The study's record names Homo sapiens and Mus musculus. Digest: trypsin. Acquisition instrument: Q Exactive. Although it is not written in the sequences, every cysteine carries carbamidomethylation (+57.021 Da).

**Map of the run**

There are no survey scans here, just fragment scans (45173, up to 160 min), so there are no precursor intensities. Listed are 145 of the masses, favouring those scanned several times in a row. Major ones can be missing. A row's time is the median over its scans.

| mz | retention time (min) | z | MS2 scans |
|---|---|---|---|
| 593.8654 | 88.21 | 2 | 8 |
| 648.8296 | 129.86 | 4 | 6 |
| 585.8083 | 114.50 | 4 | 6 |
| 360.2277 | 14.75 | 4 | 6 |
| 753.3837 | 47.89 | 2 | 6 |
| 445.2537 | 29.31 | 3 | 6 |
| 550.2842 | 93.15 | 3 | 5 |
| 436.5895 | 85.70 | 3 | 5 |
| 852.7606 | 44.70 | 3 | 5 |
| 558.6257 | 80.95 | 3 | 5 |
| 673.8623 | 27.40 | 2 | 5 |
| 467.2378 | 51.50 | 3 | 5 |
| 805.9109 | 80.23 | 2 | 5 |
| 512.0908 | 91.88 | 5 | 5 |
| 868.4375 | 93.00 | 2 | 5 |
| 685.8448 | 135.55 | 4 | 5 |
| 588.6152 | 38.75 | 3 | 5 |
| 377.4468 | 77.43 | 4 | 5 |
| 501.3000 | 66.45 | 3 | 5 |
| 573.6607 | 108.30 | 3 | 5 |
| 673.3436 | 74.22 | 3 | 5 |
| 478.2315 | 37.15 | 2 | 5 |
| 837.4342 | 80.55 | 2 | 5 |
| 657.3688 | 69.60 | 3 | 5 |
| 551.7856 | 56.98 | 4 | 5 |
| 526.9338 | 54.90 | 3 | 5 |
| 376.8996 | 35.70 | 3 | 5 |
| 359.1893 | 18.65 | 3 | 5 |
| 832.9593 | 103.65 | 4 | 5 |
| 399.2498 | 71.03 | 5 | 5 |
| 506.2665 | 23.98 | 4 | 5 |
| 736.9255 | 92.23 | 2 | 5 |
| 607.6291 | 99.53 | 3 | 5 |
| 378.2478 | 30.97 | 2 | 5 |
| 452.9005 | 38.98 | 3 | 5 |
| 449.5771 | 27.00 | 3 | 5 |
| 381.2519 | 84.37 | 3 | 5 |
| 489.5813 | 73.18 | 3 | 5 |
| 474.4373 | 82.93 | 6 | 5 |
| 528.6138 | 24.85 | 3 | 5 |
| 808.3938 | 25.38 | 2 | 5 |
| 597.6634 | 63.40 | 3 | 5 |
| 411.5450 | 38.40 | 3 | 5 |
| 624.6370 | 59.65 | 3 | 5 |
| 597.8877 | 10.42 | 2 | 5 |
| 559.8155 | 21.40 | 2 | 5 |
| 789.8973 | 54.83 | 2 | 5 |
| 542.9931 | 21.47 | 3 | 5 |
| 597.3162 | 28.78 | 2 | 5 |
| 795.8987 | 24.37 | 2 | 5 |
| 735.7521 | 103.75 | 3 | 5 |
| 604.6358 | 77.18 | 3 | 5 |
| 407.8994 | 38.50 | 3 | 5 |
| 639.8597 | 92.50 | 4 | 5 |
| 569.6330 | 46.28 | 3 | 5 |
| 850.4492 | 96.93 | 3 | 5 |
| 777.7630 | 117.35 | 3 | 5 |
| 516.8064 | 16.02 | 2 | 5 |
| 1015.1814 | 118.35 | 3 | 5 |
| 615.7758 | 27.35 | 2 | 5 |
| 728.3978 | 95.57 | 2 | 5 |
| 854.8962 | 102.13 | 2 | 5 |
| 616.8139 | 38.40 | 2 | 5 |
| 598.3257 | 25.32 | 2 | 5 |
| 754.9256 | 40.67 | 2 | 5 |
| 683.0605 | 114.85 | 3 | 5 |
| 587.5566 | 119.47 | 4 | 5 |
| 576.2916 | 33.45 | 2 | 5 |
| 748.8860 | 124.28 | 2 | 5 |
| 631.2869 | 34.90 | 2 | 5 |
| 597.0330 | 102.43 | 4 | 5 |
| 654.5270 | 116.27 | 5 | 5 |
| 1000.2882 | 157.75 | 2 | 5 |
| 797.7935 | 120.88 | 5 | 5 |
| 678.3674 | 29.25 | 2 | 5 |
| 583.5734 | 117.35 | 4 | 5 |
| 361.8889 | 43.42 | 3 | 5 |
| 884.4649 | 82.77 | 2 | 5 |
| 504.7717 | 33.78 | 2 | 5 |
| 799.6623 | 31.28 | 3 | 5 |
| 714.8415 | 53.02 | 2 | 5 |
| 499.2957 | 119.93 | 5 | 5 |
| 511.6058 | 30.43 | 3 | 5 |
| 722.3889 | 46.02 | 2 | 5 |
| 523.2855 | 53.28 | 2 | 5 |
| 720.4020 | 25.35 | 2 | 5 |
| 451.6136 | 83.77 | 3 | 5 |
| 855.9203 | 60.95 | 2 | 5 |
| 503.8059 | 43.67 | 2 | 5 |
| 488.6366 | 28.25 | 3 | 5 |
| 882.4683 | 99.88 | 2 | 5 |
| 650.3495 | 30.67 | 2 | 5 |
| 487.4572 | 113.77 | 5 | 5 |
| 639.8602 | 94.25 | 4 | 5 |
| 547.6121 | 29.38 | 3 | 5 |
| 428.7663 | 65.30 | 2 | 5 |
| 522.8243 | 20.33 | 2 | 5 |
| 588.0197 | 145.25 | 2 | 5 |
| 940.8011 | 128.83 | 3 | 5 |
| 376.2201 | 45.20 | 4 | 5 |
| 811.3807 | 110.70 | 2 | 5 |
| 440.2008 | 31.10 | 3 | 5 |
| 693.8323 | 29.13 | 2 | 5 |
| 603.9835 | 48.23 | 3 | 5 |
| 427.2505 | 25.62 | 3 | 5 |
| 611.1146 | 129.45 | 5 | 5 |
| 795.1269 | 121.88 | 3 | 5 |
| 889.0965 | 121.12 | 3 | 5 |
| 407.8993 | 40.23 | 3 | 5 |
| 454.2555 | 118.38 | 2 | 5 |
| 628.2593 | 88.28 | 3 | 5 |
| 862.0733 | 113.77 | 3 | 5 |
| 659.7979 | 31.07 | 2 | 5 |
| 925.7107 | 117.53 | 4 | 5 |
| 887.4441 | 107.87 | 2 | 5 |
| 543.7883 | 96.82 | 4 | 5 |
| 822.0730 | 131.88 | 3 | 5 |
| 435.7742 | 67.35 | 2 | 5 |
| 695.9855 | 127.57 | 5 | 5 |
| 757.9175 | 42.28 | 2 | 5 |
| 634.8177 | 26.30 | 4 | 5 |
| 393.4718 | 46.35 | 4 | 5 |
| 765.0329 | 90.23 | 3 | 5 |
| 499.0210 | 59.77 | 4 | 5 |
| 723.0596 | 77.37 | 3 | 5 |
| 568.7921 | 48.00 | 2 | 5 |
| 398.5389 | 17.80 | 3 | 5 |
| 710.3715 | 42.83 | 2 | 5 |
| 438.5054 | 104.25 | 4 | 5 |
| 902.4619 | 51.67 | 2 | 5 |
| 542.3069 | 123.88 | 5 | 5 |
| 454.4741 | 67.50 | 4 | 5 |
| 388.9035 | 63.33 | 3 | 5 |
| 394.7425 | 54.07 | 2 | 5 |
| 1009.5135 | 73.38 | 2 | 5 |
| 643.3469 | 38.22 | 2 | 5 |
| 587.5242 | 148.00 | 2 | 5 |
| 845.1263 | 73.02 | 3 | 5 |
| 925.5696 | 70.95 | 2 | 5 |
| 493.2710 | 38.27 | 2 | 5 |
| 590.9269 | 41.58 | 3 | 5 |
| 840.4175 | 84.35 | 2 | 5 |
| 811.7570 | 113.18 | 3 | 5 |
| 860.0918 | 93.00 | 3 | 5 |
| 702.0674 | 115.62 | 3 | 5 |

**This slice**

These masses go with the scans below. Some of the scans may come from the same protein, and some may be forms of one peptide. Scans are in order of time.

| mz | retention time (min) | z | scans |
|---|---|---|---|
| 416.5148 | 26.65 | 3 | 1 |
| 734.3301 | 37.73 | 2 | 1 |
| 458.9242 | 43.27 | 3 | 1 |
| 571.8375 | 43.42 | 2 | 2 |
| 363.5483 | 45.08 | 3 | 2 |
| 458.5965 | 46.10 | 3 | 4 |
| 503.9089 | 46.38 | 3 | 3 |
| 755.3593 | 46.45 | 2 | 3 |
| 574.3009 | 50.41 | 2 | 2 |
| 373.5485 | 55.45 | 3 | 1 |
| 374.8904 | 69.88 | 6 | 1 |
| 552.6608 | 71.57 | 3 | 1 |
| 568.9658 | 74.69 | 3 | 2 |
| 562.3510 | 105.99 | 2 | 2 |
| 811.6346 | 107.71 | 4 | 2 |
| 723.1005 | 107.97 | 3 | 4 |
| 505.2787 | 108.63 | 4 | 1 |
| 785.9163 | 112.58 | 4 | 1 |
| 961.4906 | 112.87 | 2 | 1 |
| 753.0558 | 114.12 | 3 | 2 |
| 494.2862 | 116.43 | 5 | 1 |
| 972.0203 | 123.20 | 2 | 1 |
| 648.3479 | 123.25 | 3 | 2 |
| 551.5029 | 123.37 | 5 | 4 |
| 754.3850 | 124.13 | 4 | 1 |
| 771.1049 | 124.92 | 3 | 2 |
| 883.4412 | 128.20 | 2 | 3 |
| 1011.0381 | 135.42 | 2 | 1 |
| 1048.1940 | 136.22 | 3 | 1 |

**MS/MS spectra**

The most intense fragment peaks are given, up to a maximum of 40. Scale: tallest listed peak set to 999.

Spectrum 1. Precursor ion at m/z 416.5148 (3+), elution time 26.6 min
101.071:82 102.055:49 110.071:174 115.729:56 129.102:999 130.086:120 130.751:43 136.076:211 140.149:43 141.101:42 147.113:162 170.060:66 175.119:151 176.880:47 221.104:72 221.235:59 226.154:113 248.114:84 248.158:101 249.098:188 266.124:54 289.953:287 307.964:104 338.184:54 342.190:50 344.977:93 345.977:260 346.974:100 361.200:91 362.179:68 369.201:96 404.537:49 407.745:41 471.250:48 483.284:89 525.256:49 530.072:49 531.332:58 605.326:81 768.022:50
Peptide: unidentified

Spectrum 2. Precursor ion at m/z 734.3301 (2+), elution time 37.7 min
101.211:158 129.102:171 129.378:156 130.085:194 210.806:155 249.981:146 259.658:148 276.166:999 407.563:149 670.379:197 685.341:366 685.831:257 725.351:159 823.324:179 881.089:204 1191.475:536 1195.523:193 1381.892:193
Peptide: ELNMGQRCSDTR as its M+1 isotope
Posterior probability: 60%
Not ruled out: none found
From: Medium-chain specific acyl-CoA dehydrogenase, mitochondrial (ACADM, P11310), if the peptide is right
Assignments:
101.211 158 n/a
129.102 171 n/a
129.378 156 n/a
130.085 194 n/a
210.806 155 n/a
249.981 146 n/a
259.658 148 n/a
276.166 999 y2
407.563 149 n/a
670.379 197 n/a
685.341 366 n/a
685.831 257 n/a
725.351 159 n/a
823.324 179 n/a
881.089 204 n/a
1191.475 536 b10
1195.523 193 n/a
1381.892 193 n/a

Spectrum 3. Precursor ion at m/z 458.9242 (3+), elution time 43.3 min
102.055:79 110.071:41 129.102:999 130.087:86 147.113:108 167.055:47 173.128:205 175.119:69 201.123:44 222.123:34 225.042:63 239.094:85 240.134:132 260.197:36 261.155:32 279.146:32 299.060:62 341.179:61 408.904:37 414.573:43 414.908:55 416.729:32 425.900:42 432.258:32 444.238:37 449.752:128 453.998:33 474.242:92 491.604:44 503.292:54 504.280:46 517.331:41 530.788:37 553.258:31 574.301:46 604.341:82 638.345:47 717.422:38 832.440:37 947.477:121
Peptide: VKSLN(+0.98)DITAKER
Posterior probability: 99%
Not ruled out: none found
From: ATP synthase peripheral stalk subunit OSCP, mitochondrial (ATP5PO, P48047)
Assignments:
102.055 79 immonium E
110.071 41 n/a
129.102 999 n/a
130.087 86 n/a
147.113 108 n/a
167.055 47 n/a
173.128 205 n/a
175.119 69 y1
201.123 44 n/a
222.123 34 n/a
225.042 63 n/a
239.094 85 n/a
240.134 132 n/a
260.197 36 n/a
261.155 32 n/a
279.146 32 n/a
299.060 62 n/a
341.179 61 n/a
408.904 37 n/a
414.573 43 n/a
414.908 55 n/a
416.729 32 y7²⁺
425.900 42 y11³⁺
432.258 32 y3
444.238 37 n/a
449.752 128 n/a
453.998 33 n/a
474.242 92 y8²⁺
491.604 44 n/a
503.292 54 y4
504.280 46 n/a
517.331 41 n/a
530.788 37 y9²⁺
553.258 31 n/a
574.301 46 y10²⁺
604.341 82 y5
638.345 47 y11²⁺
717.422 38 y6
832.440 37 n/a
947.477 121 y8

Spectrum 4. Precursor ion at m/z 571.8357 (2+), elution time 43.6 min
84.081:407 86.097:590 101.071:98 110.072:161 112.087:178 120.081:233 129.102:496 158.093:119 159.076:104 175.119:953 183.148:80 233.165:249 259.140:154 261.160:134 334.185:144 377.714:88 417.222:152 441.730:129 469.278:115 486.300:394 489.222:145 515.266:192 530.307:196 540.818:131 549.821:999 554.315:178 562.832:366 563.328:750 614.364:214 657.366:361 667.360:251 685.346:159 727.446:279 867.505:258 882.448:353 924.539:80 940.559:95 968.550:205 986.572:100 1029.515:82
Peptide: TGTRLQPLTR
Posterior probability: 99%
Not ruled out: none found
From: Endoribonuclease YbeY (YBEY, P58557)
Assignments:
84.081 407 n/a
86.097 590 immonium L/I
101.071 98 immonium Q
110.072 161 n/a
112.087 178 immonium R-NH3
120.081 233 n/a
129.102 496 n/a
158.093 119 y1-NH3
159.076 104 b2
175.119 953 y1
183.148 80 n/a
233.165 249 n/a
259.140 154 y2-NH3
261.160 134 n/a
334.185 144 n/a
377.714 88 b7²⁺
417.222 152 n/a
441.730 129 n/a
469.278 115 y4-NH3
486.300 394 y4
489.222 145 n/a
515.266 192 n/a
530.307 196 n/a
540.818 131 n/a
549.821 999 n/a
554.315 178 n/a
562.832 366 precursor-H2O²⁺
563.328 750 n/a
614.364 214 y5
657.366 361 b6
667.360 251 n/a
685.346 159 n/a
727.446 279 y6
867.505 258 b8
882.448 353 n/a
924.539 80 n/a
940.559 95 a9
968.550 205 b9
986.572 100 n/a
1029.515 82 n/a
Probably mixed in: IFSQHLQNR (2+, m/z 571.81): b2 261.160, y3 417.222, y4 530.307, y5 667.360, y7 882.448, y8 1029.515

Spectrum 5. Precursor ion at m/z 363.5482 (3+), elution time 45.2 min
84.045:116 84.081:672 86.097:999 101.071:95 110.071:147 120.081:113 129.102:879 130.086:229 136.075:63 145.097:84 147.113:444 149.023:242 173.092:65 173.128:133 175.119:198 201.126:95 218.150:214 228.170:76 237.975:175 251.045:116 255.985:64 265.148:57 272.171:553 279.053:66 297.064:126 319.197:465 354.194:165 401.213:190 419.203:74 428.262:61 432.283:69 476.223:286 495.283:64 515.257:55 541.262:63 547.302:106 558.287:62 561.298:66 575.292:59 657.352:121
Peptide: VKSLNDITAK
Posterior probability: 99%
Not ruled out: none found
From: ATP synthase peripheral stalk subunit OSCP, mitochondrial (ATP5PO, P48047)
Assignments:
84.045 116 n/a
84.081 672 immonium K-NH3
86.097 999 immonium L/I
101.071 95 n/a
110.071 147 n/a
120.081 113 n/a
129.102 879 y1-H2O
130.086 229 y1-NH3
136.075 63 n/a
145.097 84 n/a
147.113 444 y1
149.023 242 n/a
173.092 65 n/a
173.128 133 n/a
175.119 198 n/a
201.126 95 y2-NH3
218.150 214 y2
228.170 76 b2
237.975 175 n/a
251.045 116 n/a
255.985 64 n/a
265.148 57 n/a
272.171 553 n/a
279.053 66 n/a
297.064 126 n/a
319.197 465 y3
354.194 165 n/a
401.213 190 n/a
419.203 74 n/a
428.262 61 n/a
432.283 69 y4
476.223 286 n/a
495.283 64 y9²⁺
515.257 55 n/a
541.262 63 n/a
547.302 106 y5
558.287 62 n/a
561.298 66 n/a
575.292 59 n/a
657.352 121 b6
Probably mixed in: RFDGVQDPR (3+, m/z 363.85): y1 175.119, y2 272.171, b3 419.203, b4 476.223, y4 515.257, b5 575.292

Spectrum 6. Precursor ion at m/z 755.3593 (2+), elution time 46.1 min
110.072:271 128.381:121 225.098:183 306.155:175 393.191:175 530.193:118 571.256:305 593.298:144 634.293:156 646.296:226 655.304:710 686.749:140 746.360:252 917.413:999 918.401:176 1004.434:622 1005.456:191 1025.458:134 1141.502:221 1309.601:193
Peptide: VTPAHSPADAEMGAR
Posterior probability: 90%
Not ruled out: none found
From: Valine--tRNA ligase, mitochondrial (VARS2, Q5ST30)
Assignments:
110.072 271 immonium H
128.381 121 n/a
225.098 183 internal HS
306.155 175 internal PAH
393.191 175 n/a
530.193 118 n/a
571.256 305 y11²⁺
593.298 144 b6
634.293 156 y6
646.296 226 y13-H2O²⁺
655.304 710 y13²⁺
686.749 140 n/a
746.360 252 precursor-H2O²⁺
917.413 999 y9
918.401 176 n/a
1004.434 622 y10
1005.456 191 n/a
1025.458 134 n/a
1141.502 221 y11
1309.601 193 y13

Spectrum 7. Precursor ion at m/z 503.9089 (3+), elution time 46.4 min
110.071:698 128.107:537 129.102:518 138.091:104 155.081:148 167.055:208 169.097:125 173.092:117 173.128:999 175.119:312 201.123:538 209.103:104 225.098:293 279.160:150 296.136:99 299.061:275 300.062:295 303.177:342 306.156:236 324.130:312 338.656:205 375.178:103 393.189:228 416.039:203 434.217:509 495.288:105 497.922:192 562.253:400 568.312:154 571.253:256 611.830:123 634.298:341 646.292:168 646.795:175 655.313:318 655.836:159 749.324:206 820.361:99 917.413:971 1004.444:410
Same neutral mass as scan 6, at another charge and at about the same time. The peaks in common include that scan's y6, y9, y10 and y11²⁺.
Peptide: VTPAHSPADAEMGAR
Posterior probability: 99%
Not ruled out: none found
From: Valine--tRNA ligase, mitochondrial (VARS2, Q5ST30)
Assignments:
110.071 698 immonium H
128.107 537 n/a
129.102 518 n/a
138.091 104 n/a
155.081 148 n/a
167.055 208 n/a
169.097 125 internal PA
173.092 117 n/a
173.128 999 a2
175.119 312 y1
201.123 538 b2
209.103 104 internal AH
225.098 293 internal HS
279.160 150 n/a
296.136 99 internal AHS
299.061 275 n/a
300.062 295 n/a
303.177 342 y3
306.156 236 internal PAH
324.130 312 n/a
338.656 205 n/a
375.178 103 n/a
393.189 228 internal PAHS
416.039 203 n/a
434.217 509 y4
495.288 105 n/a
497.922 192 n/a
562.253 400 y11-H2O²⁺
568.312 154 n/a
571.253 256 y11²⁺
611.830 123 n/a
634.298 341 y6
646.292 168 y13-H2O²⁺
646.795 175 y13-H2O²⁺ 13C
655.313 318 n/a
655.836 159 n/a
749.324 206 y7
820.361 99 y8
917.413 971 y9
1004.444 410 y10

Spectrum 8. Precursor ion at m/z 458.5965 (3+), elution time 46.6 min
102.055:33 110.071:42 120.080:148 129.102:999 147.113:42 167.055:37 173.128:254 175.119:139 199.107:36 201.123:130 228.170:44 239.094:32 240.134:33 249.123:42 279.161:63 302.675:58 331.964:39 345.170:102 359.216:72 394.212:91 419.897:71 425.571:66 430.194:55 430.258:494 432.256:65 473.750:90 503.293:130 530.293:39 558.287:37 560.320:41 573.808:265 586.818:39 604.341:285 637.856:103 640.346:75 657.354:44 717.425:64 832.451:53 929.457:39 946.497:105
Compared with scan 3, the neutral mass is about 0.98 Da lighter. Recurring here: scan 3's y1, y3, y4, y5 and y6. Shifted by that mass, divided by the ion's charge: that scan's y8 to 946.497, y8²⁺ to 473.750, y9²⁺ to 530.293, y10²⁺ to 573.808, y11²⁺ to 637.856.
Peptide: VKSLNDITAKER
Posterior probability: 99%
Not ruled out: none found
From: ATP synthase peripheral stalk subunit OSCP, mitochondrial (ATP5PO, P48047)
Assignments:
102.055 33 immonium E
110.071 42 n/a
120.080 148 n/a
129.102 999 n/a
147.113 42 n/a
167.055 37 n/a
173.128 254 n/a
175.119 139 y1
199.107 36 n/a
201.123 130 n/a
228.170 44 b2
239.094 32 n/a
240.134 33 n/a
249.123 42 n/a
279.161 63 n/a
302.675 58 y5²⁺
331.964 39 n/a
345.170 102 n/a
359.216 72 y6²⁺
394.212 91 n/a
419.897 71 n/a
425.571 66 y11³⁺
430.194 55 internal SLND
430.258 494 n/a
432.256 65 y3
473.750 90 y8²⁺
503.293 130 y4
530.293 39 y9²⁺
558.287 37 n/a
560.320 41 n/a
573.808 265 y10²⁺
586.818 39 n/a
604.341 285 y5
637.856 103 y11²⁺
640.346 75 n/a
657.354 44 b6
717.425 64 y6
832.451 53 y7
929.457 39 n/a
946.497 105 y8

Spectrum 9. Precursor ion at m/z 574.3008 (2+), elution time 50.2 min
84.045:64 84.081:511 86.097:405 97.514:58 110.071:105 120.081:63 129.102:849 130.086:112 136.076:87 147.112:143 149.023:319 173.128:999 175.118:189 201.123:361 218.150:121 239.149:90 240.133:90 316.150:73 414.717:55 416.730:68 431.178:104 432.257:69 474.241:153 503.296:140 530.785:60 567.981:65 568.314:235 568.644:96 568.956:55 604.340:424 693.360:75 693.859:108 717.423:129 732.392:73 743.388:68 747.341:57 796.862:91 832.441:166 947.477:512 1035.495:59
Against scan 3, the neutral mass is about 227.16 Da lighter. Recurring here: that scan's y3, y4, y5, y6, y7²⁺, y8, y8²⁺ and y9²⁺.
Peptide: SLN(+0.98)DITAKER
Posterior probability: 99%
Not ruled out: none found
From: ATP synthase peripheral stalk subunit OSCP, mitochondrial (ATP5PO, P48047)
Assignments:
84.045 64 immonium E-H2O
84.081 511 immonium K-NH3
86.097 405 immonium L/I
97.514 58 n/a
110.071 105 n/a
120.081 63 n/a
129.102 849 n/a
130.086 112 n/a
136.076 87 n/a
147.112 143 n/a
149.023 319 n/a
173.128 999 a2
175.118 189 y1
201.123 361 b2
218.150 121 n/a
239.149 90 n/a
240.133 90 n/a
316.150 73 b3
414.717 55 n/a
416.730 68 y7²⁺
431.178 104 b4
432.257 69 y3
474.241 153 y8²⁺
503.296 140 y4
530.785 60 y9²⁺
567.981 65 n/a
568.314 235 n/a
568.644 96 n/a
568.956 55 n/a
604.340 424 y5
693.360 75 n/a
693.859 108 n/a
717.423 129 y6
732.392 73 n/a
743.388 68 n/a
747.341 57 n/a
796.862 91 n/a
832.441 166 y7
947.477 512 y8
1035.495 59 n/a

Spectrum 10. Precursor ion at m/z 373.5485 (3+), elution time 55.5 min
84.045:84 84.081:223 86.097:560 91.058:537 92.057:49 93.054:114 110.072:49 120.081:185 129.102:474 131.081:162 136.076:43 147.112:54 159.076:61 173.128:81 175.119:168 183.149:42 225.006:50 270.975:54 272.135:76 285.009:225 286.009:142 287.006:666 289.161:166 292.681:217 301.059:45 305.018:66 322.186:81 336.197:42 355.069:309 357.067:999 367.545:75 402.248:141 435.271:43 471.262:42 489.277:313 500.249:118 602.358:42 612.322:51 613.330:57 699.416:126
Peptide: QYKPLSLNR
Posterior probability: 99%
Not ruled out: none found
From: Large ribosomal subunit protein uL15m (MRPL15, Q9P015)
Assignments:
84.045 84 immonium Q-NH3
84.081 223 immonium K-NH3
86.097 560 immonium L/I
91.058 537 n/a
92.057 49 n/a
93.054 114 n/a
110.072 49 n/a
120.081 185 n/a
129.102 474 n/a
131.081 162 n/a
136.076 43 immonium Y
147.112 54 n/a
159.076 61 n/a
173.128 81 n/a
175.119 168 y1
183.149 42 n/a
225.006 50 n/a
270.975 54 n/a
272.135 76 y2-NH3
285.009 225 n/a
286.009 142 n/a
287.006 666 n/a
289.161 166 y2
292.681 217 y5-H2O²⁺
301.059 45 n/a
305.018 66 n/a
322.186 81 n/a
336.197 42 n/a
355.069 309 n/a
357.067 999 n/a
367.545 75 precursor-H2O³⁺
402.248 141 y3
435.271 43 n/a
471.262 42 y4-H2O
489.277 313 y4
500.249 118 b4-NH3
602.358 42 y5
612.322 51 n/a
613.330 57 b5-NH3
699.416 126 y6

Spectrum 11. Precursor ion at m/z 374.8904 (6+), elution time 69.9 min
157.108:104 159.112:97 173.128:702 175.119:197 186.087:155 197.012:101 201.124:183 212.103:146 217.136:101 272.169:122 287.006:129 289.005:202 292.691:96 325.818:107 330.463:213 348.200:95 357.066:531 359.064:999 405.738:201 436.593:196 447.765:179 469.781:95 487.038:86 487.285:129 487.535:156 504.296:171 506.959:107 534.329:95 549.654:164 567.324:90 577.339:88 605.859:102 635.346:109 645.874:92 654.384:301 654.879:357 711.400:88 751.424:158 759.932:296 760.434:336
Peptide: VSLANLKPNPGSKKPERRPR
Posterior probability: 99%
Not ruled out: none found
From: Large ribosomal subunit protein uL15m (MRPL15, Q9P015)
Assignments:
157.108 104 y1-H2O
159.112 97 a2
173.128 702 n/a
175.119 197 y1
186.087 155 n/a
197.012 101 n/a
201.124 183 n/a
212.103 146 n/a
217.136 101 n/a
272.169 122 y2
287.006 129 n/a
289.005 202 n/a
292.691 96 y4²⁺
325.818 107 n/a
330.463 213 n/a
348.200 95 n/a
357.066 531 n/a
359.064 999 n/a
405.738 201 y6²⁺
436.593 196 y11³⁺
447.765 179 n/a
469.781 95 y7²⁺
487.038 86 n/a
487.285 129 n/a
487.535 156 n/a
504.296 171 n/a
506.959 107 y13³⁺
534.329 95 n/a
549.654 164 y14³⁺
567.324 90 n/a
577.339 88 y9²⁺
605.859 102 y10²⁺
635.346 109 n/a
645.874 92 y11-NH3²⁺
654.384 301 y11²⁺
654.879 357 n/a
711.400 88 y12²⁺
751.424 158 y13-NH3²⁺
759.932 296 y13²⁺
760.434 336 y13²⁺ 13C

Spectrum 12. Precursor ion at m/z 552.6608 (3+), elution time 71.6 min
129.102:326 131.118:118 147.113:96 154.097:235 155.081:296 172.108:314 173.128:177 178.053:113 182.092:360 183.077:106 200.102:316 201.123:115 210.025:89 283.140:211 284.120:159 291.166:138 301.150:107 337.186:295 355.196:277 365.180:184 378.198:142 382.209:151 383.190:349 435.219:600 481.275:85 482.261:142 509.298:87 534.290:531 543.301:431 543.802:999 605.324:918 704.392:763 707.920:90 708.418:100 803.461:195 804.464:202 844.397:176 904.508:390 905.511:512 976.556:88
Peptide: LQDKLAATQKKLDLA
Posterior probability: 60%
Not ruled out: none found
From: Mitoregulin (MTLN, Q8NCU8), if the peptide is right
Assignments:
129.102 326 n/a
131.118 118 n/a
147.113 96 n/a
154.097 235 n/a
155.081 296 n/a
172.108 314 n/a
173.128 177 n/a
178.053 113 n/a
182.092 360 n/a
183.077 106 n/a
200.102 316 n/a
201.123 115 n/a
210.025 89 n/a
283.140 211 n/a
284.120 159 n/a
291.166 138 b5-NH3²⁺
301.150 107 n/a
337.186 295 n/a
355.196 277 n/a
365.180 184 n/a
378.198 142 n/a
382.209 151 n/a
383.190 349 n/a
435.219 600 n/a
481.275 85 n/a
482.261 142 n/a
509.298 87 n/a
534.290 531 n/a
543.301 431 n/a
543.802 999 n/a
605.324 918 n/a
704.392 763 n/a
707.920 90 y13²⁺
708.418 100 y13²⁺ 13C
803.461 195 n/a
804.464 202 n/a
844.397 176 n/a
904.508 390 n/a
905.511 512 n/a
976.556 88 n/a

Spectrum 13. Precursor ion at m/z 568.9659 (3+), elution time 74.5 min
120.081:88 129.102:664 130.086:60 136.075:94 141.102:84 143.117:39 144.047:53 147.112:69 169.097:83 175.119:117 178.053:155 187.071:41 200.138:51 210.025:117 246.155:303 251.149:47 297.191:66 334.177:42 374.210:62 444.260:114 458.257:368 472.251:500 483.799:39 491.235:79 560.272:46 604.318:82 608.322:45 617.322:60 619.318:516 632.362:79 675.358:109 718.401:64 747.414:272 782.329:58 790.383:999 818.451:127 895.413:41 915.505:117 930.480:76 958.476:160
Peptide: NRGYLADPAKFPEAR
Posterior probability: 99%
Not ruled out: none found
From: Large ribosomal subunit protein uL15m (MRPL15, Q9P015)
Assignments:
120.081 88 immonium F
129.102 664 n/a
130.086 60 n/a
136.075 94 immonium Y
141.102 84 internal PA-CO
143.117 39 n/a
144.047 53 n/a
147.112 69 n/a
169.097 83 internal PA
175.119 117 y1
178.053 155 n/a
187.071 41 internal AD
200.138 51 internal AK
210.025 117 n/a
246.155 303 y2
251.149 47 n/a
297.191 66 internal PAK
334.177 42 internal GYL
374.210 62 y6²⁺
444.260 114 internal PAKF
458.257 368 y8²⁺
472.251 500 y4
483.799 39 n/a
491.235 79 b4
560.272 46 n/a
604.318 82 b5
608.322 45 b11-H2O²⁺
617.322 60 b11²⁺
619.318 516 y5
632.362 79 n/a
675.358 109 b6
718.401 64 n/a
747.414 272 y6
782.329 58 n/a
790.383 999 b7
818.451 127 y7
895.413 41 n/a
915.505 117 y8
930.480 76 a9
958.476 160 b9

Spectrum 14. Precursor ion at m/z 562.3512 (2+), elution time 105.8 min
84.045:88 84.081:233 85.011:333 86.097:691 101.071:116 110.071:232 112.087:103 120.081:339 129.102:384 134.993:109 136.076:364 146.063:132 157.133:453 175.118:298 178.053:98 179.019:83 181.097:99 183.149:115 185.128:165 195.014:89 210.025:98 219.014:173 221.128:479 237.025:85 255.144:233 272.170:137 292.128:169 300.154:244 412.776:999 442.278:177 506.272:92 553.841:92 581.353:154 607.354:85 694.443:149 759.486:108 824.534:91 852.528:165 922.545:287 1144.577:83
Peptide: ALDLLRGLPR
Posterior probability: 99%
Not ruled out: none found
From: Large ribosomal subunit protein uL15m (MRPL15, Q9P015)
Assignments:
84.045 88 n/a
84.081 233 n/a
85.011 333 n/a
86.097 691 immonium L/I
101.071 116 n/a
110.071 232 n/a
112.087 103 immonium R-NH3
120.081 339 n/a
129.102 384 n/a
134.993 109 n/a
136.076 364 n/a
146.063 132 n/a
157.133 453 a2
175.118 298 y1
178.053 98 n/a
179.019 83 n/a
181.097 99 n/a
183.149 115 n/a
185.128 165 b2
195.014 89 n/a
210.025 98 n/a
219.014 173 n/a
221.128 479 n/a
237.025 85 n/a
255.144 233 y2-NH3
272.170 137 y2
292.128 169 n/a
300.154 244 b3
412.776 999 y7²⁺
442.278 177 y4
506.272 92 n/a
553.841 92 precursor-NH3²⁺
581.353 154 y5-NH3
607.354 85 n/a
694.443 149 n/a
759.486 108 n/a
824.534 91 a8
852.528 165 b8
922.545 287 y8-NH3
1144.577 83 n/a

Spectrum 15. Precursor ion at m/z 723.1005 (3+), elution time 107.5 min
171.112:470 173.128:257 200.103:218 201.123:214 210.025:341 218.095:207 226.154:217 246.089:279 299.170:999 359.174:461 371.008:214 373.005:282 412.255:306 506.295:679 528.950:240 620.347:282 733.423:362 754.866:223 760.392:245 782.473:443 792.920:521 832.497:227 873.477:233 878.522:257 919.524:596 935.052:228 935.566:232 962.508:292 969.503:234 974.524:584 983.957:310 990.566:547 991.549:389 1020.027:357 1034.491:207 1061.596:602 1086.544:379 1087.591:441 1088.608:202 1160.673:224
Peptide: VAQILKEPKVAASVLNPYVK
Posterior probability: 99%
Not ruled out: none found
From: ATP synthase peripheral stalk subunit OSCP, mitochondrial (ATP5PO, P48047)
Assignments:
171.112 470 b2
173.128 257 n/a
200.103 218 internal AQ
201.123 214 n/a
210.025 341 n/a
218.095 207 n/a
226.154 217 internal PK
246.089 279 n/a
299.170 999 b3
359.174 461 n/a
371.008 214 n/a
373.005 282 n/a
412.255 306 b4
506.295 679 y4
528.950 240 n/a
620.347 282 y5
733.423 362 y6
754.866 223 n/a
760.392 245 n/a
782.473 443 b7
792.920 521 n/a
832.497 227 y7
873.477 233 n/a
878.522 257 y16²⁺
919.524 596 y8
935.052 228 y17²⁺
935.566 232 n/a
962.508 292 n/a
969.503 234 n/a
974.524 584 n/a
983.957 310 n/a
990.566 547 y9
991.549 389 n/a
1020.027 357 n/a
1034.491 207 n/a
1061.596 602 y10
1086.544 379 n/a
1087.591 441 n/a
1088.608 202 n/a
1160.673 224 y11

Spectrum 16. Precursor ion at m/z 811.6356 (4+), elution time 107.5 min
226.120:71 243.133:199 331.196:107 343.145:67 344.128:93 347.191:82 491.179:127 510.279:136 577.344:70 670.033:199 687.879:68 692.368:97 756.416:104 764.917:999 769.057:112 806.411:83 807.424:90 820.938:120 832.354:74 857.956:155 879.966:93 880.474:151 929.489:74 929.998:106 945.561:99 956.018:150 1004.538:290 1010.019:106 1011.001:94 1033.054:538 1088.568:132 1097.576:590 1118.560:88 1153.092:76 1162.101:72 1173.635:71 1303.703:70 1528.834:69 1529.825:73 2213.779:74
Peptide: MTEEPLMCAYCVTEPGAGSDVAGIKTKAEK
Posterior probability: 90%
Not ruled out: none found
From: Medium-chain specific acyl-CoA dehydrogenase, mitochondrial (ACADM, P11310)
Assignments:
226.120 71 n/a
243.133 199 n/a
331.196 107 n/a
343.145 67 n/a
344.128 93 b3-H2O
347.191 82 y3
491.179 127 b4
510.279 136 y16³⁺
577.344 70 n/a
670.033 199 n/a
687.879 68 y14²⁺
692.368 97 n/a
756.416 104 n/a
764.917 999 y16²⁺
769.057 112 n/a
806.411 83 n/a
807.424 90 n/a
820.938 120 n/a
832.354 74 b7
857.956 155 n/a
879.966 93 y18²⁺
880.474 151 y18²⁺ 13C
929.489 74 y19²⁺
929.998 106 y19²⁺ 13C
945.561 99 y9
956.018 150 n/a
1004.538 290 n/a
1010.019 106 n/a
1011.001 94 n/a
1033.054 538 n/a
1088.568 132 n/a
1097.576 590 n/a
1118.560 88 n/a
1153.092 76 n/a
1162.101 72 n/a
1173.635 71 n/a
1303.703 70 y13
1528.834 69 y16
1529.825 73 y16 13C
2213.779 74 n/a

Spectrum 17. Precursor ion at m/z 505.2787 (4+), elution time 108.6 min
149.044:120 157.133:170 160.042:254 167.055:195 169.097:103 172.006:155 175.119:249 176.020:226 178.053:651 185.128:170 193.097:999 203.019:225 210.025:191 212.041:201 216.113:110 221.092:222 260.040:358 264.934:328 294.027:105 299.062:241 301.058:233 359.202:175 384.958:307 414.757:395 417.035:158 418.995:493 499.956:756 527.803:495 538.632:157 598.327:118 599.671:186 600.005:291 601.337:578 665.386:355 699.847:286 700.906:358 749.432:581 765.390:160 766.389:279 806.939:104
Peptide: GYLADPAKFPEARLELAR as its M+1 isotope
Posterior probability: 99%
Not ruled out: none found
From: Large ribosomal subunit protein uL15m (MRPL15, Q9P015)
Assignments:
149.044 120 n/a
157.133 170 internal LA-CO
160.042 254 n/a
167.055 195 n/a
169.097 103 internal PA
172.006 155 n/a
175.119 249 y1
176.020 226 n/a
178.053 651 n/a
185.128 170 internal LA
193.097 999 a2
203.019 225 n/a
210.025 191 n/a
212.041 201 n/a
216.113 110 n/a
221.092 222 b2
260.040 358 n/a
264.934 328 n/a
294.027 105 n/a
299.062 241 n/a
301.058 233 n/a
359.202 175 n/a
384.958 307 n/a
414.757 395 y7²⁺
417.035 158 n/a
418.995 493 n/a
499.956 756 y13³⁺
527.803 495 y9²⁺
538.632 157 n/a
598.327 118 n/a
599.671 186 y16³⁺
600.005 291 y16³⁺ 13C
601.337 578 y10²⁺
665.386 355 y11²⁺
699.847 286 n/a
700.906 358 y12²⁺
749.432 581 y13²⁺
765.390 160 n/a
766.389 279 n/a
806.939 104 y14²⁺

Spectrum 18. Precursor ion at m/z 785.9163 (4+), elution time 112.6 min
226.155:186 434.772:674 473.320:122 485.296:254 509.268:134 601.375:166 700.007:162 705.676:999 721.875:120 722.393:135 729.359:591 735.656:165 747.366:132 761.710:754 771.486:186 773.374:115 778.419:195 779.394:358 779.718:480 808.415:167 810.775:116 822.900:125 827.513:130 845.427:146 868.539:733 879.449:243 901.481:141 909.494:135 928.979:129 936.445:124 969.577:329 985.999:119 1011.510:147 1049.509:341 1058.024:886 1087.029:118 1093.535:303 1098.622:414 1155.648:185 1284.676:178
Peptide: SDPDPKAPANKAFTGFIVEADTPGIQIGRK
Posterior probability: 90%
Not ruled out: none found
From: Medium-chain specific acyl-CoA dehydrogenase, mitochondrial (ACADM, P11310)
Assignments:
226.155 186 n/a
434.772 674 y8²⁺
473.320 122 y4
485.296 254 y9²⁺
509.268 134 internal PDPKA
601.375 166 y5
700.007 162 n/a
705.676 999 n/a
721.875 120 n/a
722.393 135 n/a
729.359 591 n/a
735.656 165 n/a
747.366 132 n/a
761.710 754 n/a
771.486 186 y7
773.374 115 n/a
778.419 195 y22³⁺
779.394 358 n/a
779.718 480 n/a
808.415 167 n/a
810.775 116 y23³⁺
822.900 125 b16²⁺
827.513 130 n/a
845.427 146 n/a
868.539 733 y8
879.449 243 b17²⁺
901.481 141 y17²⁺
909.494 135 y26³⁺
928.979 129 b18²⁺
936.445 124 n/a
969.577 329 y9
985.999 119 n/a
1011.510 147 n/a
1049.509 341 n/a
1058.024 886 n/a
1087.029 118 n/a
1093.535 303 n/a
1098.622 414 n/a
1155.648 185 y11
1284.676 178 y12

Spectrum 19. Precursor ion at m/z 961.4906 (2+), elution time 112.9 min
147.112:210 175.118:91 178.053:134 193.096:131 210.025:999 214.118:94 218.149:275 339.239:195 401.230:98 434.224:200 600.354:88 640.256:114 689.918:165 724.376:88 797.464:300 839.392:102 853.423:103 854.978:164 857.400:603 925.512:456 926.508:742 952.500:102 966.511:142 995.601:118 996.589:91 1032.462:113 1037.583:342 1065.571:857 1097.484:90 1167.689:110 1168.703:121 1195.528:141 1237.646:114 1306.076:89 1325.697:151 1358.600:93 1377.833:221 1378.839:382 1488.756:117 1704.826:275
Peptide: RMLPPEELVPYYTDAK
Posterior probability: 99%
Not ruled out: none found
From: Large ribosomal subunit protein uL15m (MRPL15, Q9P015)
Assignments:
147.112 210 y1
175.118 91 n/a
178.053 134 n/a
193.096 131 n/a
210.025 999 n/a
214.118 94 n/a
218.149 275 y2
339.239 195 n/a
401.230 98 b3
434.224 200 y4
600.354 88 n/a
640.256 114 internal PYYTD
689.918 165 n/a
724.376 88 b6
797.464 300 n/a
839.392 102 y7-H2O
853.423 103 b7
854.978 164 n/a
857.400 603 y7
925.512 456 n/a
926.508 742 n/a
952.500 102 n/a
966.511 142 b8
995.601 118 n/a
996.589 91 n/a
1032.462 113 n/a
1037.583 342 a9
1065.571 857 b9
1097.484 90 n/a
1167.689 110 n/a
1168.703 121 n/a
1195.528 141 n/a
1237.646 114 n/a
1306.076 89 n/a
1325.697 151 b11
1358.600 93 n/a
1377.833 221 n/a
1378.839 382 n/a
1488.756 117 b12
1704.826 275 b14

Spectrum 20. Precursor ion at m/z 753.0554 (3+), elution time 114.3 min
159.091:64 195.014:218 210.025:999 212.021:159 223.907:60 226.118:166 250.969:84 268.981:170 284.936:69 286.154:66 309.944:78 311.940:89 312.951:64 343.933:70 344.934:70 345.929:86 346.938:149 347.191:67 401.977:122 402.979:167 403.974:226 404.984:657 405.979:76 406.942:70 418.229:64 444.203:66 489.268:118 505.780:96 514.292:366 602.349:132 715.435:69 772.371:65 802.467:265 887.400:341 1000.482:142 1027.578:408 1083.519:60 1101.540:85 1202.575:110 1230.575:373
Peptide: VWSRNEDITEPQSILAAAEK
Posterior probability: 99%
Not ruled out: none found
From: Glutathione S-transferase kappa 1 (GSTK1, Q9Y2Q3)
Assignments:
159.091 64 immonium W
195.014 218 n/a
210.025 999 n/a
212.021 159 n/a
223.907 60 n/a
226.118 166 internal PQ
250.969 84 n/a
268.981 170 n/a
284.936 69 n/a
286.154 66 b2
309.944 78 n/a
311.940 89 n/a
312.951 64 n/a
343.933 70 n/a
344.934 70 n/a
345.929 86 n/a
346.938 149 n/a
347.191 67 y3
401.977 122 n/a
402.979 167 n/a
403.974 226 n/a
404.984 657 n/a
405.979 76 n/a
406.942 70 n/a
418.229 64 y4
444.203 66 b7²⁺
489.268 118 y5
505.780 96 y10-NH3²⁺
514.292 366 y10²⁺
602.349 132 y6
715.435 69 y7
772.371 65 b6
802.467 265 y8
887.400 341 b7
1000.482 142 b8
1027.578 408 y10
1083.519 60 b9-H2O
1101.540 85 b9
1202.575 110 a10
1230.575 373 b10

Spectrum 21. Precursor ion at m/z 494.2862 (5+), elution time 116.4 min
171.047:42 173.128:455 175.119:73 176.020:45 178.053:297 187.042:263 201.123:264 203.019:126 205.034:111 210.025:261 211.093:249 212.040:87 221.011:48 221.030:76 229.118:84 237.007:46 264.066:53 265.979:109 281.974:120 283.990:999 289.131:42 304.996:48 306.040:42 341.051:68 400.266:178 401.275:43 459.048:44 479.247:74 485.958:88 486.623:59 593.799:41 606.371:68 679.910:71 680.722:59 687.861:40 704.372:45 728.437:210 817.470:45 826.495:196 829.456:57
Peptide: SLDIVCKPVPFFLRGQPIPKR
Posterior probability: 90%
Not ruled out: none found
From: Large ribosomal subunit protein uL15m (MRPL15, Q9P015)
Assignments:
171.047 42 n/a
173.128 455 a2
175.119 73 y1
176.020 45 n/a
178.053 297 n/a
187.042 263 n/a
201.123 264 b2
203.019 126 n/a
205.034 111 n/a
210.025 261 n/a
211.093 249 n/a
212.040 87 n/a
221.011 48 n/a
221.030 76 n/a
229.118 84 n/a
237.007 46 n/a
264.066 53 n/a
265.979 109 n/a
281.974 120 n/a
283.990 999 n/a
289.131 42 n/a
304.996 48 n/a
306.040 42 n/a
341.051 68 n/a
400.266 178 y3
401.275 43 n/a
459.048 44 n/a
479.247 74 n/a
485.958 88 y12³⁺
486.623 59 n/a
593.799 41 n/a
606.371 68 y10²⁺
679.910 71 y11²⁺
680.722 59 n/a
687.861 40 n/a
704.372 45 n/a
728.437 210 y12²⁺
817.470 45 n/a
826.495 196 y14²⁺
829.456 57 n/a

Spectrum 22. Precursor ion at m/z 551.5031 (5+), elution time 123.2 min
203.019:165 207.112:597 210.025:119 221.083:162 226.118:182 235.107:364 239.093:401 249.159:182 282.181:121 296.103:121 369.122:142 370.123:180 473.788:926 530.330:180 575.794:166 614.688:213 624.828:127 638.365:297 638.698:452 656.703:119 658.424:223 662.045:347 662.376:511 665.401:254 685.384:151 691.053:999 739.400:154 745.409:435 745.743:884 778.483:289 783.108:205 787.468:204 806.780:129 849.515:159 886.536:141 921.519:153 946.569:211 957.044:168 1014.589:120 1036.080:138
Peptide: YATALYSAASKQNKLEQVEKELLR
Posterior probability: 99%
Not ruled out: none found
From: ATP synthase peripheral stalk subunit OSCP, mitochondrial (ATP5PO, P48047)
Assignments:
203.019 165 n/a
207.112 597 a2
210.025 119 n/a
221.083 162 n/a
226.118 182 n/a
235.107 364 b2
239.093 401 n/a
249.159 182 n/a
282.181 121 n/a
296.103 121 n/a
369.122 142 n/a
370.123 180 n/a
473.788 926 n/a
530.330 180 y4
575.794 166 n/a
614.688 213 y15³⁺
624.828 127 n/a
638.365 297 y16³⁺
638.698 452 y16³⁺ 13C
656.703 119 n/a
658.424 223 y5
662.045 347 y17³⁺
662.376 511 y17³⁺ 13C
665.401 254 n/a
685.384 151 n/a
691.053 999 y18³⁺
739.400 154 n/a
745.409 435 y19³⁺
745.743 884 y19³⁺ 13C
778.483 289 n/a
783.108 205 y20³⁺
787.468 204 y6
806.780 129 y21³⁺
849.515 159 n/a
886.536 141 y7
921.519 153 y15²⁺
946.569 211 n/a
957.044 168 y16²⁺
1014.589 120 y8
1036.080 138 y18²⁺

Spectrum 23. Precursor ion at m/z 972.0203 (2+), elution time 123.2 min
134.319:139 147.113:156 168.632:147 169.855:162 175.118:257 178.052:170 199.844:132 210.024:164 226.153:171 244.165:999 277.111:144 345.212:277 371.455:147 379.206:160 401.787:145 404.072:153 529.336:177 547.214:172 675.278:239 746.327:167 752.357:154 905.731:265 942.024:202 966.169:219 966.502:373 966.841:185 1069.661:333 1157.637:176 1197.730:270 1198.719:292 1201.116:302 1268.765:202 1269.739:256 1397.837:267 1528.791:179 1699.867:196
Peptide: AGMSAEQAQGLLEKIATPK
Posterior probability: 90%
Not ruled out: none found
From: Glutathione S-transferase kappa 1 (GSTK1, Q9Y2Q3)
Assignments:
134.319 139 n/a
147.113 156 y1
168.632 147 n/a
169.855 162 n/a
175.118 257 n/a
178.052 170 n/a
199.844 132 n/a
210.024 164 n/a
226.153 171 y2-H2O
244.165 999 y2
277.111 144 n/a
345.212 277 y3
371.455 147 n/a
379.206 160 n/a
401.787 145 n/a
404.072 153 n/a
529.336 177 y5
547.214 172 b6
675.278 239 b7
746.327 167 b8
752.357 154 n/a
905.731 265 n/a
942.024 202 n/a
966.169 219 n/a
966.502 373 n/a
966.841 185 n/a
1069.661 333 y10
1157.637 176 n/a
1197.730 270 y11
1198.719 292 n/a
1201.116 302 n/a
1268.765 202 y12
1269.739 256 n/a
1397.837 267 n/a
1528.791 179 n/a
1699.867 196 b17

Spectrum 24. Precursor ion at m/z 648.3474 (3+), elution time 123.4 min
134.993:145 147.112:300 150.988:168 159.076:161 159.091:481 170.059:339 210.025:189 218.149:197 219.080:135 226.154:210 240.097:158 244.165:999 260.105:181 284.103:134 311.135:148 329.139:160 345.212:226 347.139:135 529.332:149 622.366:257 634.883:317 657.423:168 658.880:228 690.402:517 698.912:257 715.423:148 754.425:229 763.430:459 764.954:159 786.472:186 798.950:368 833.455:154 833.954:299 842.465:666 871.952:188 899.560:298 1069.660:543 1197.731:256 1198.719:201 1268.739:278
The same neutral mass as scan 23, at another charge and at about the same time. Shared peaks include scan 23's y1, y2, y3, y5 and y10.
Peptide: AGMSAEQAQGLLEKIATPK
Posterior probability: 99%
Not ruled out: none found
From: Glutathione S-transferase kappa 1 (GSTK1, Q9Y2Q3)
Assignments:
134.993 145 n/a
147.112 300 y1
150.988 168 n/a
159.076 161 internal SA
159.091 481 n/a
170.059 339 n/a
210.025 189 n/a
218.149 197 n/a
219.080 135 internal MS
226.154 210 y2-H2O
240.097 158 n/a
244.165 999 y2
260.105 181 b3
284.103 134 n/a
311.135 148 n/a
329.139 160 n/a
345.212 226 y3
347.139 135 b4
529.332 149 y5
622.366 257 n/a
634.883 317 y12²⁺
657.423 168 y6
658.880 228 n/a
690.402 517 y13-NH3²⁺
698.912 257 y13²⁺
715.423 148 n/a
754.425 229 y14-H2O²⁺
763.430 459 y14²⁺
764.954 159 n/a
786.472 186 y7
798.950 368 y15²⁺
833.455 154 y16-H2O²⁺
833.954 299 y16-NH3²⁺
842.465 666 y16²⁺
871.952 188 n/a
899.560 298 y8
1069.660 543 y10
1197.731 256 n/a
1198.719 201 n/a
1268.739 278 n/a

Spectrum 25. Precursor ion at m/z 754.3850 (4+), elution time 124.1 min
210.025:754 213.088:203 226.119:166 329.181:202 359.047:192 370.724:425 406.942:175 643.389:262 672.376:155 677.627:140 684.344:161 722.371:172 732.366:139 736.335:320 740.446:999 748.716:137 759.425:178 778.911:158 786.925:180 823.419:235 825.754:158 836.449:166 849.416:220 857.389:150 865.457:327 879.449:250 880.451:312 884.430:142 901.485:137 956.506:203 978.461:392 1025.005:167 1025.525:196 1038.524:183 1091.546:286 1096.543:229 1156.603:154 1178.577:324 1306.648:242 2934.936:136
Peptide: SDPDPKAPANKAFTGFIVEADTPGIQIGR as its M+2 isotope
Posterior probability: 45%
Not ruled out: SDPDPKAPAN(+0.98)KAFTGFIVEADTPGIQIGR as its M+1 isotope (15%)
Either deamidation, or the instrument picked a heavier isotope.
From: Medium-chain specific acyl-CoA dehydrogenase, mitochondrial (ACADM, P11310), if the peptide is right
Assignments, taking the likeliest candidate:
210.025 754 n/a
213.088 203 n/a
226.119 166 n/a
329.181 202 n/a
359.047 192 n/a
370.724 425 y7²⁺
406.942 175 n/a
643.389 262 y6
672.376 155 n/a
677.627 140 n/a
684.344 161 n/a
722.371 172 n/a
732.366 139 n/a
736.335 320 n/a
740.446 999 y7
748.716 137 n/a
759.425 178 n/a
778.911 158 n/a
786.925 180 y15²⁺
823.419 235 n/a
825.754 158 n/a
836.449 166 n/a
849.416 220 n/a
857.389 150 n/a
865.457 327 n/a
879.449 250 b17²⁺
880.451 312 n/a
884.430 142 n/a
901.485 137 n/a
956.506 203 y9
978.461 392 n/a
1025.005 167 n/a
1025.525 196 n/a
1038.524 183 n/a
1091.546 286 n/a
1096.543 229 n/a
1156.603 154 y11
1178.577 324 n/a
1306.648 242 n/a
2934.936 136 n/a

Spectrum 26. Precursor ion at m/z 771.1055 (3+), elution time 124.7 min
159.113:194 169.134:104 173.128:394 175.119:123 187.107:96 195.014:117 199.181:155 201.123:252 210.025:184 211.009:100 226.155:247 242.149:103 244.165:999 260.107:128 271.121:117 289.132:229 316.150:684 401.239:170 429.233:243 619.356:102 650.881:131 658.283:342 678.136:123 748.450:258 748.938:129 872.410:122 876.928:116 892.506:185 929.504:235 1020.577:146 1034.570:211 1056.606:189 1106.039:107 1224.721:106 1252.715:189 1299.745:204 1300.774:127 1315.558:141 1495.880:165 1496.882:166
Peptide: SLDIVCKPVPFFLRGQPIPK
Posterior probability: 90%
Not ruled out: none found
From: Large ribosomal subunit protein uL15m (MRPL15, Q9P015)
Assignments:
159.113 194 n/a
169.134 104 n/a
173.128 394 a2
175.119 123 n/a
187.107 96 n/a
195.014 117 n/a
199.181 155 n/a
201.123 252 b2
210.025 184 n/a
211.009 100 n/a
226.155 247 y2-H2O
242.149 103 n/a
244.165 999 y2
260.107 128 internal VC
271.121 117 n/a
289.132 229 internal CK
316.150 684 b3
401.239 170 a4
429.233 243 b4
619.356 102 n/a
650.881 131 n/a
658.283 342 n/a
678.136 123 n/a
748.450 258 n/a
748.938 129 n/a
872.410 122 n/a
876.928 116 n/a
892.506 185 y15²⁺
929.504 235 b16²⁺
1020.577 146 n/a
1034.570 211 b18²⁺
1056.606 189 n/a
1106.039 107 n/a
1224.721 106 n/a
1252.715 189 n/a
1299.745 204 y11
1300.774 127 n/a
1315.558 141 n/a
1495.880 165 y13
1496.882 166 y13 13C

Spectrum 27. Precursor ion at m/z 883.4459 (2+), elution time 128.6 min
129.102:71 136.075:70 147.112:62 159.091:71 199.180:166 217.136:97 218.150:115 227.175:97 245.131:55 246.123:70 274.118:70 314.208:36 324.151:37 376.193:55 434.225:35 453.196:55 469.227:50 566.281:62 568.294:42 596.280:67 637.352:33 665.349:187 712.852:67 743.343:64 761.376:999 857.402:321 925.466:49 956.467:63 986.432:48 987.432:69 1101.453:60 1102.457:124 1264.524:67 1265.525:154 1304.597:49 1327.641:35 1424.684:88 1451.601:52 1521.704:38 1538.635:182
Relative to scan 19, this peptide measures about 156.09 Da lighter. Recurring here: that scan's y1, y2, y4 and y7.
Peptide: MLPPEELVPYYTDAK
Posterior probability: 90%
Not ruled out: none found
From: Large ribosomal subunit protein uL15m (MRPL15, Q9P015)
Assignments:
129.102 71 y1-H2O
136.075 70 immonium Y
147.112 62 y1
159.091 71 n/a
199.180 166 n/a
217.136 97 a2
218.150 115 y2
227.175 97 n/a
245.131 55 b2
246.123 70 n/a
274.118 70 n/a
314.208 36 n/a
324.151 37 n/a
376.193 55 n/a
434.225 35 y4
453.196 55 internal PPEE
469.227 50 internal PEEL
566.281 62 internal PPEEL
568.294 42 internal PEELV
596.280 67 n/a
637.352 33 n/a
665.349 187 internal PPEELV
712.852 67 y12²⁺
743.343 64 n/a
761.376 999 y13²⁺
857.402 321 y7
925.466 49 n/a
956.467 63 y8
986.432 48 n/a
987.432 69 n/a
1101.453 60 n/a
1102.457 124 n/a
1264.524 67 n/a
1265.525 154 n/a
1304.597 49 n/a
1327.641 35 y11
1424.684 88 y12
1451.601 52 n/a
1521.704 38 n/a
1538.635 182 n/a

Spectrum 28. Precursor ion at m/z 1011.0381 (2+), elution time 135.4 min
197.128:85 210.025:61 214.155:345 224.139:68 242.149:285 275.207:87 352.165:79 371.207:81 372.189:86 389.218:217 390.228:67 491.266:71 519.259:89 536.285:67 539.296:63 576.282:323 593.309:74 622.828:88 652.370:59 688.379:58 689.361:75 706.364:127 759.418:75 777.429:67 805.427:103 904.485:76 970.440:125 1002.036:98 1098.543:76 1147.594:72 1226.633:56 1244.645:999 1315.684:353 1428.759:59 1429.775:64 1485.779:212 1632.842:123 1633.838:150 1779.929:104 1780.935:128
Peptide: QIFFGLAPGWVVNMADKK
Posterior probability: 99%
Not ruled out: none found
From: Large ribosomal subunit protein uL15m (MRPL15, Q9P015)
Assignments:
197.128 85 n/a
210.025 61 n/a
214.155 345 a2
224.139 68 b2-H2O
242.149 285 b2
275.207 87 y2
352.165 79 internal FFG
371.207 81 b3-H2O
372.189 86 b3-NH3
389.218 217 b3
390.228 67 y3
491.266 71 n/a
519.259 89 b4-NH3
536.285 67 b4
539.296 63 internal PGWVV
576.282 323 b5-NH3
593.309 74 b5
622.828 88 y11²⁺
652.370 59 n/a
688.379 58 b6-H2O
689.361 75 b6-NH3
706.364 127 y6
759.418 75 b7-H2O
777.429 67 b7
805.427 103 y7
904.485 76 y8
970.440 125 n/a
1002.036 98 precursor-H2O²⁺
1098.543 76 n/a
1147.594 72 y10
1226.633 56 y11-H2O
1244.645 999 y11
1315.684 353 y12
1428.759 59 y13
1429.775 64 b13
1485.779 212 y14
1632.842 123 y15
1633.838 150 y15 13C
1779.929 104 y16
1780.935 128 y16 13C

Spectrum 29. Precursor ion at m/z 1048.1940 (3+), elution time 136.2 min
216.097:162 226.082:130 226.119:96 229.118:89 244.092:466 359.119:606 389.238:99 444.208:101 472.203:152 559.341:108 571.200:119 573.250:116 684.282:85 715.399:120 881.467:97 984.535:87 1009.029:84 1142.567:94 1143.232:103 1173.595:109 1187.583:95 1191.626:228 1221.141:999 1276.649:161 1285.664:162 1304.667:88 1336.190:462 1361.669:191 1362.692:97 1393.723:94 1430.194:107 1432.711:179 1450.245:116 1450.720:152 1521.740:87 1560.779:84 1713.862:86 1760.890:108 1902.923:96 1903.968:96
Peptide: NEDITEPQSILAAAEKAGMSAEQAQGLLEK
Posterior probability: 90%
Not ruled out: none found
From: Glutathione S-transferase kappa 1 (GSTK1, Q9Y2Q3)
Assignments:
216.097 162 a2
226.082 130 b2-H2O
226.119 96 internal PQ
229.118 89 internal DI
244.092 466 b2
359.119 606 b3
389.238 99 y3
444.208 101 a4
472.203 152 b4
559.341 108 y5
571.200 119 n/a
573.250 116 b5
684.282 85 b6-H2O
715.399 120 n/a
881.467 97 n/a
984.535 87 n/a
1009.029 84 n/a
1142.567 94 n/a
1143.232 103 n/a
1173.595 109 y11
1187.583 95 n/a
1191.626 228 n/a
1221.141 999 y24²⁺
1276.649 161 y25-H2O²⁺
1285.664 162 y25²⁺
1304.667 88 y12
1336.190 462 y26²⁺
1361.669 191 y13
1362.692 97 n/a
1393.723 94 n/a
1430.194 107 n/a
1432.711 179 y14
1450.245 116 y28²⁺
1450.720 152 n/a
1521.740 87 n/a
1560.779 84 y15
1713.862 86 n/a
1760.890 108 y17
1902.923 96 y19
1903.968 96 n/a

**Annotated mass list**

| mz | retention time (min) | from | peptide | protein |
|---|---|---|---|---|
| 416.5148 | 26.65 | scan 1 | unassigned | - |
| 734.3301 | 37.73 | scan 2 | ELNMGQRCSDTR as its M+1 isotope (uncertain) | ACADM, if the peptide is right |
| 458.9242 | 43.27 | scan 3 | VKSLN(+0.98)DITAKER | ATP5PO |
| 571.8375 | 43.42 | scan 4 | TGTRLQPLTR | YBEY |
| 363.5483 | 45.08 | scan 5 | VKSLNDITAK | ATP5PO |
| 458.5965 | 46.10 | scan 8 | VKSLNDITAKER | ATP5PO |
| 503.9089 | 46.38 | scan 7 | VTPAHSPADAEMGAR | VARS2 |
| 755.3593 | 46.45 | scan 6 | VTPAHSPADAEMGAR | VARS2 |
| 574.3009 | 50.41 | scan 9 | SLN(+0.98)DITAKER | ATP5PO |
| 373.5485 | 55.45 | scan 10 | QYKPLSLNR | MRPL15 |
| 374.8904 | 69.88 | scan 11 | VSLANLKPNPGSKKPERRPR | MRPL15 |
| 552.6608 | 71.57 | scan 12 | LQDKLAATQKKLDLA (uncertain) | MTLN, if the peptide is right |
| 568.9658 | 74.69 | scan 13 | NRGYLADPAKFPEAR | MRPL15 |
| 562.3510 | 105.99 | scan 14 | ALDLLRGLPR | MRPL15 |
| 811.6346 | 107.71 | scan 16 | MTEEPLMCAYCVTEPGAGSDVAGIKTKAEK | ACADM |
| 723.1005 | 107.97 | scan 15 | VAQILKEPKVAASVLNPYVK | ATP5PO |
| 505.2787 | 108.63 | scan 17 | GYLADPAKFPEARLELAR as its M+1 isotope | MRPL15 |
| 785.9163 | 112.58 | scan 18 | SDPDPKAPANKAFTGFIVEADTPGIQIGRK | ACADM |
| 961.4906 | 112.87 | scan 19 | RMLPPEELVPYYTDAK | MRPL15 |
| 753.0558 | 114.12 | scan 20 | VWSRNEDITEPQSILAAAEK | GSTK1 |
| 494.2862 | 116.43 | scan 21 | SLDIVCKPVPFFLRGQPIPKR | MRPL15 |
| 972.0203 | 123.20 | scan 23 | AGMSAEQAQGLLEKIATPK | GSTK1 |
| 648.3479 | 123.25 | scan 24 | AGMSAEQAQGLLEKIATPK | GSTK1 |
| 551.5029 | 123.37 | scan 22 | YATALYSAASKQNKLEQVEKELLR | ATP5PO |
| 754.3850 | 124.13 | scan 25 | SDPDPKAPANKAFTGFIVEADTPGIQIGR as its M+2 isotope (only a guess) | ACADM, if the peptide is right |
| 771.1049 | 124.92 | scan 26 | SLDIVCKPVPFFLRGQPIPK | MRPL15 |
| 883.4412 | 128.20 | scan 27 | MLPPEELVPYYTDAK | MRPL15 |
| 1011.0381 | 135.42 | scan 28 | QIFFGLAPGWVVNMADKK | MRPL15 |
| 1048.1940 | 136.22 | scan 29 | NEDITEPQSILAAAEKAGMSAEQAQGLLEK | GSTK1 |

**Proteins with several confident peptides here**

- Scans 3, 5, 8, 9, 15 and 22: 5 peptides of ATP synthase peripheral stalk subunit OSCP, mitochondrial (ATP5PO, P48047). These scans cover residues 41-84 and 89-100 of its 213 residues.
- Scans 10, 11, 13, 14, 17, 19, 21, 26, 27 and 28: 10 peptides of Large ribosomal subunit protein uL15m (MRPL15, Q9P015). These scans cover residues 12-41, 92-100, 183-238 and 264-281 of its 296 residues.
- Scans 16 and 18: 2 peptides of Medium-chain specific acyl-CoA dehydrogenase, mitochondrial (ACADM, P11310). These scans cover residues 149-178 and 207-236 of its 421 residues. Scans 2 and 25 may belong here too.
- Scans 20, 23, 24 and 29: 3 peptides of Glutathione S-transferase kappa 1 (GSTK1, Q9Y2Q3). These scans cover residues 125-163 of its 226 residues.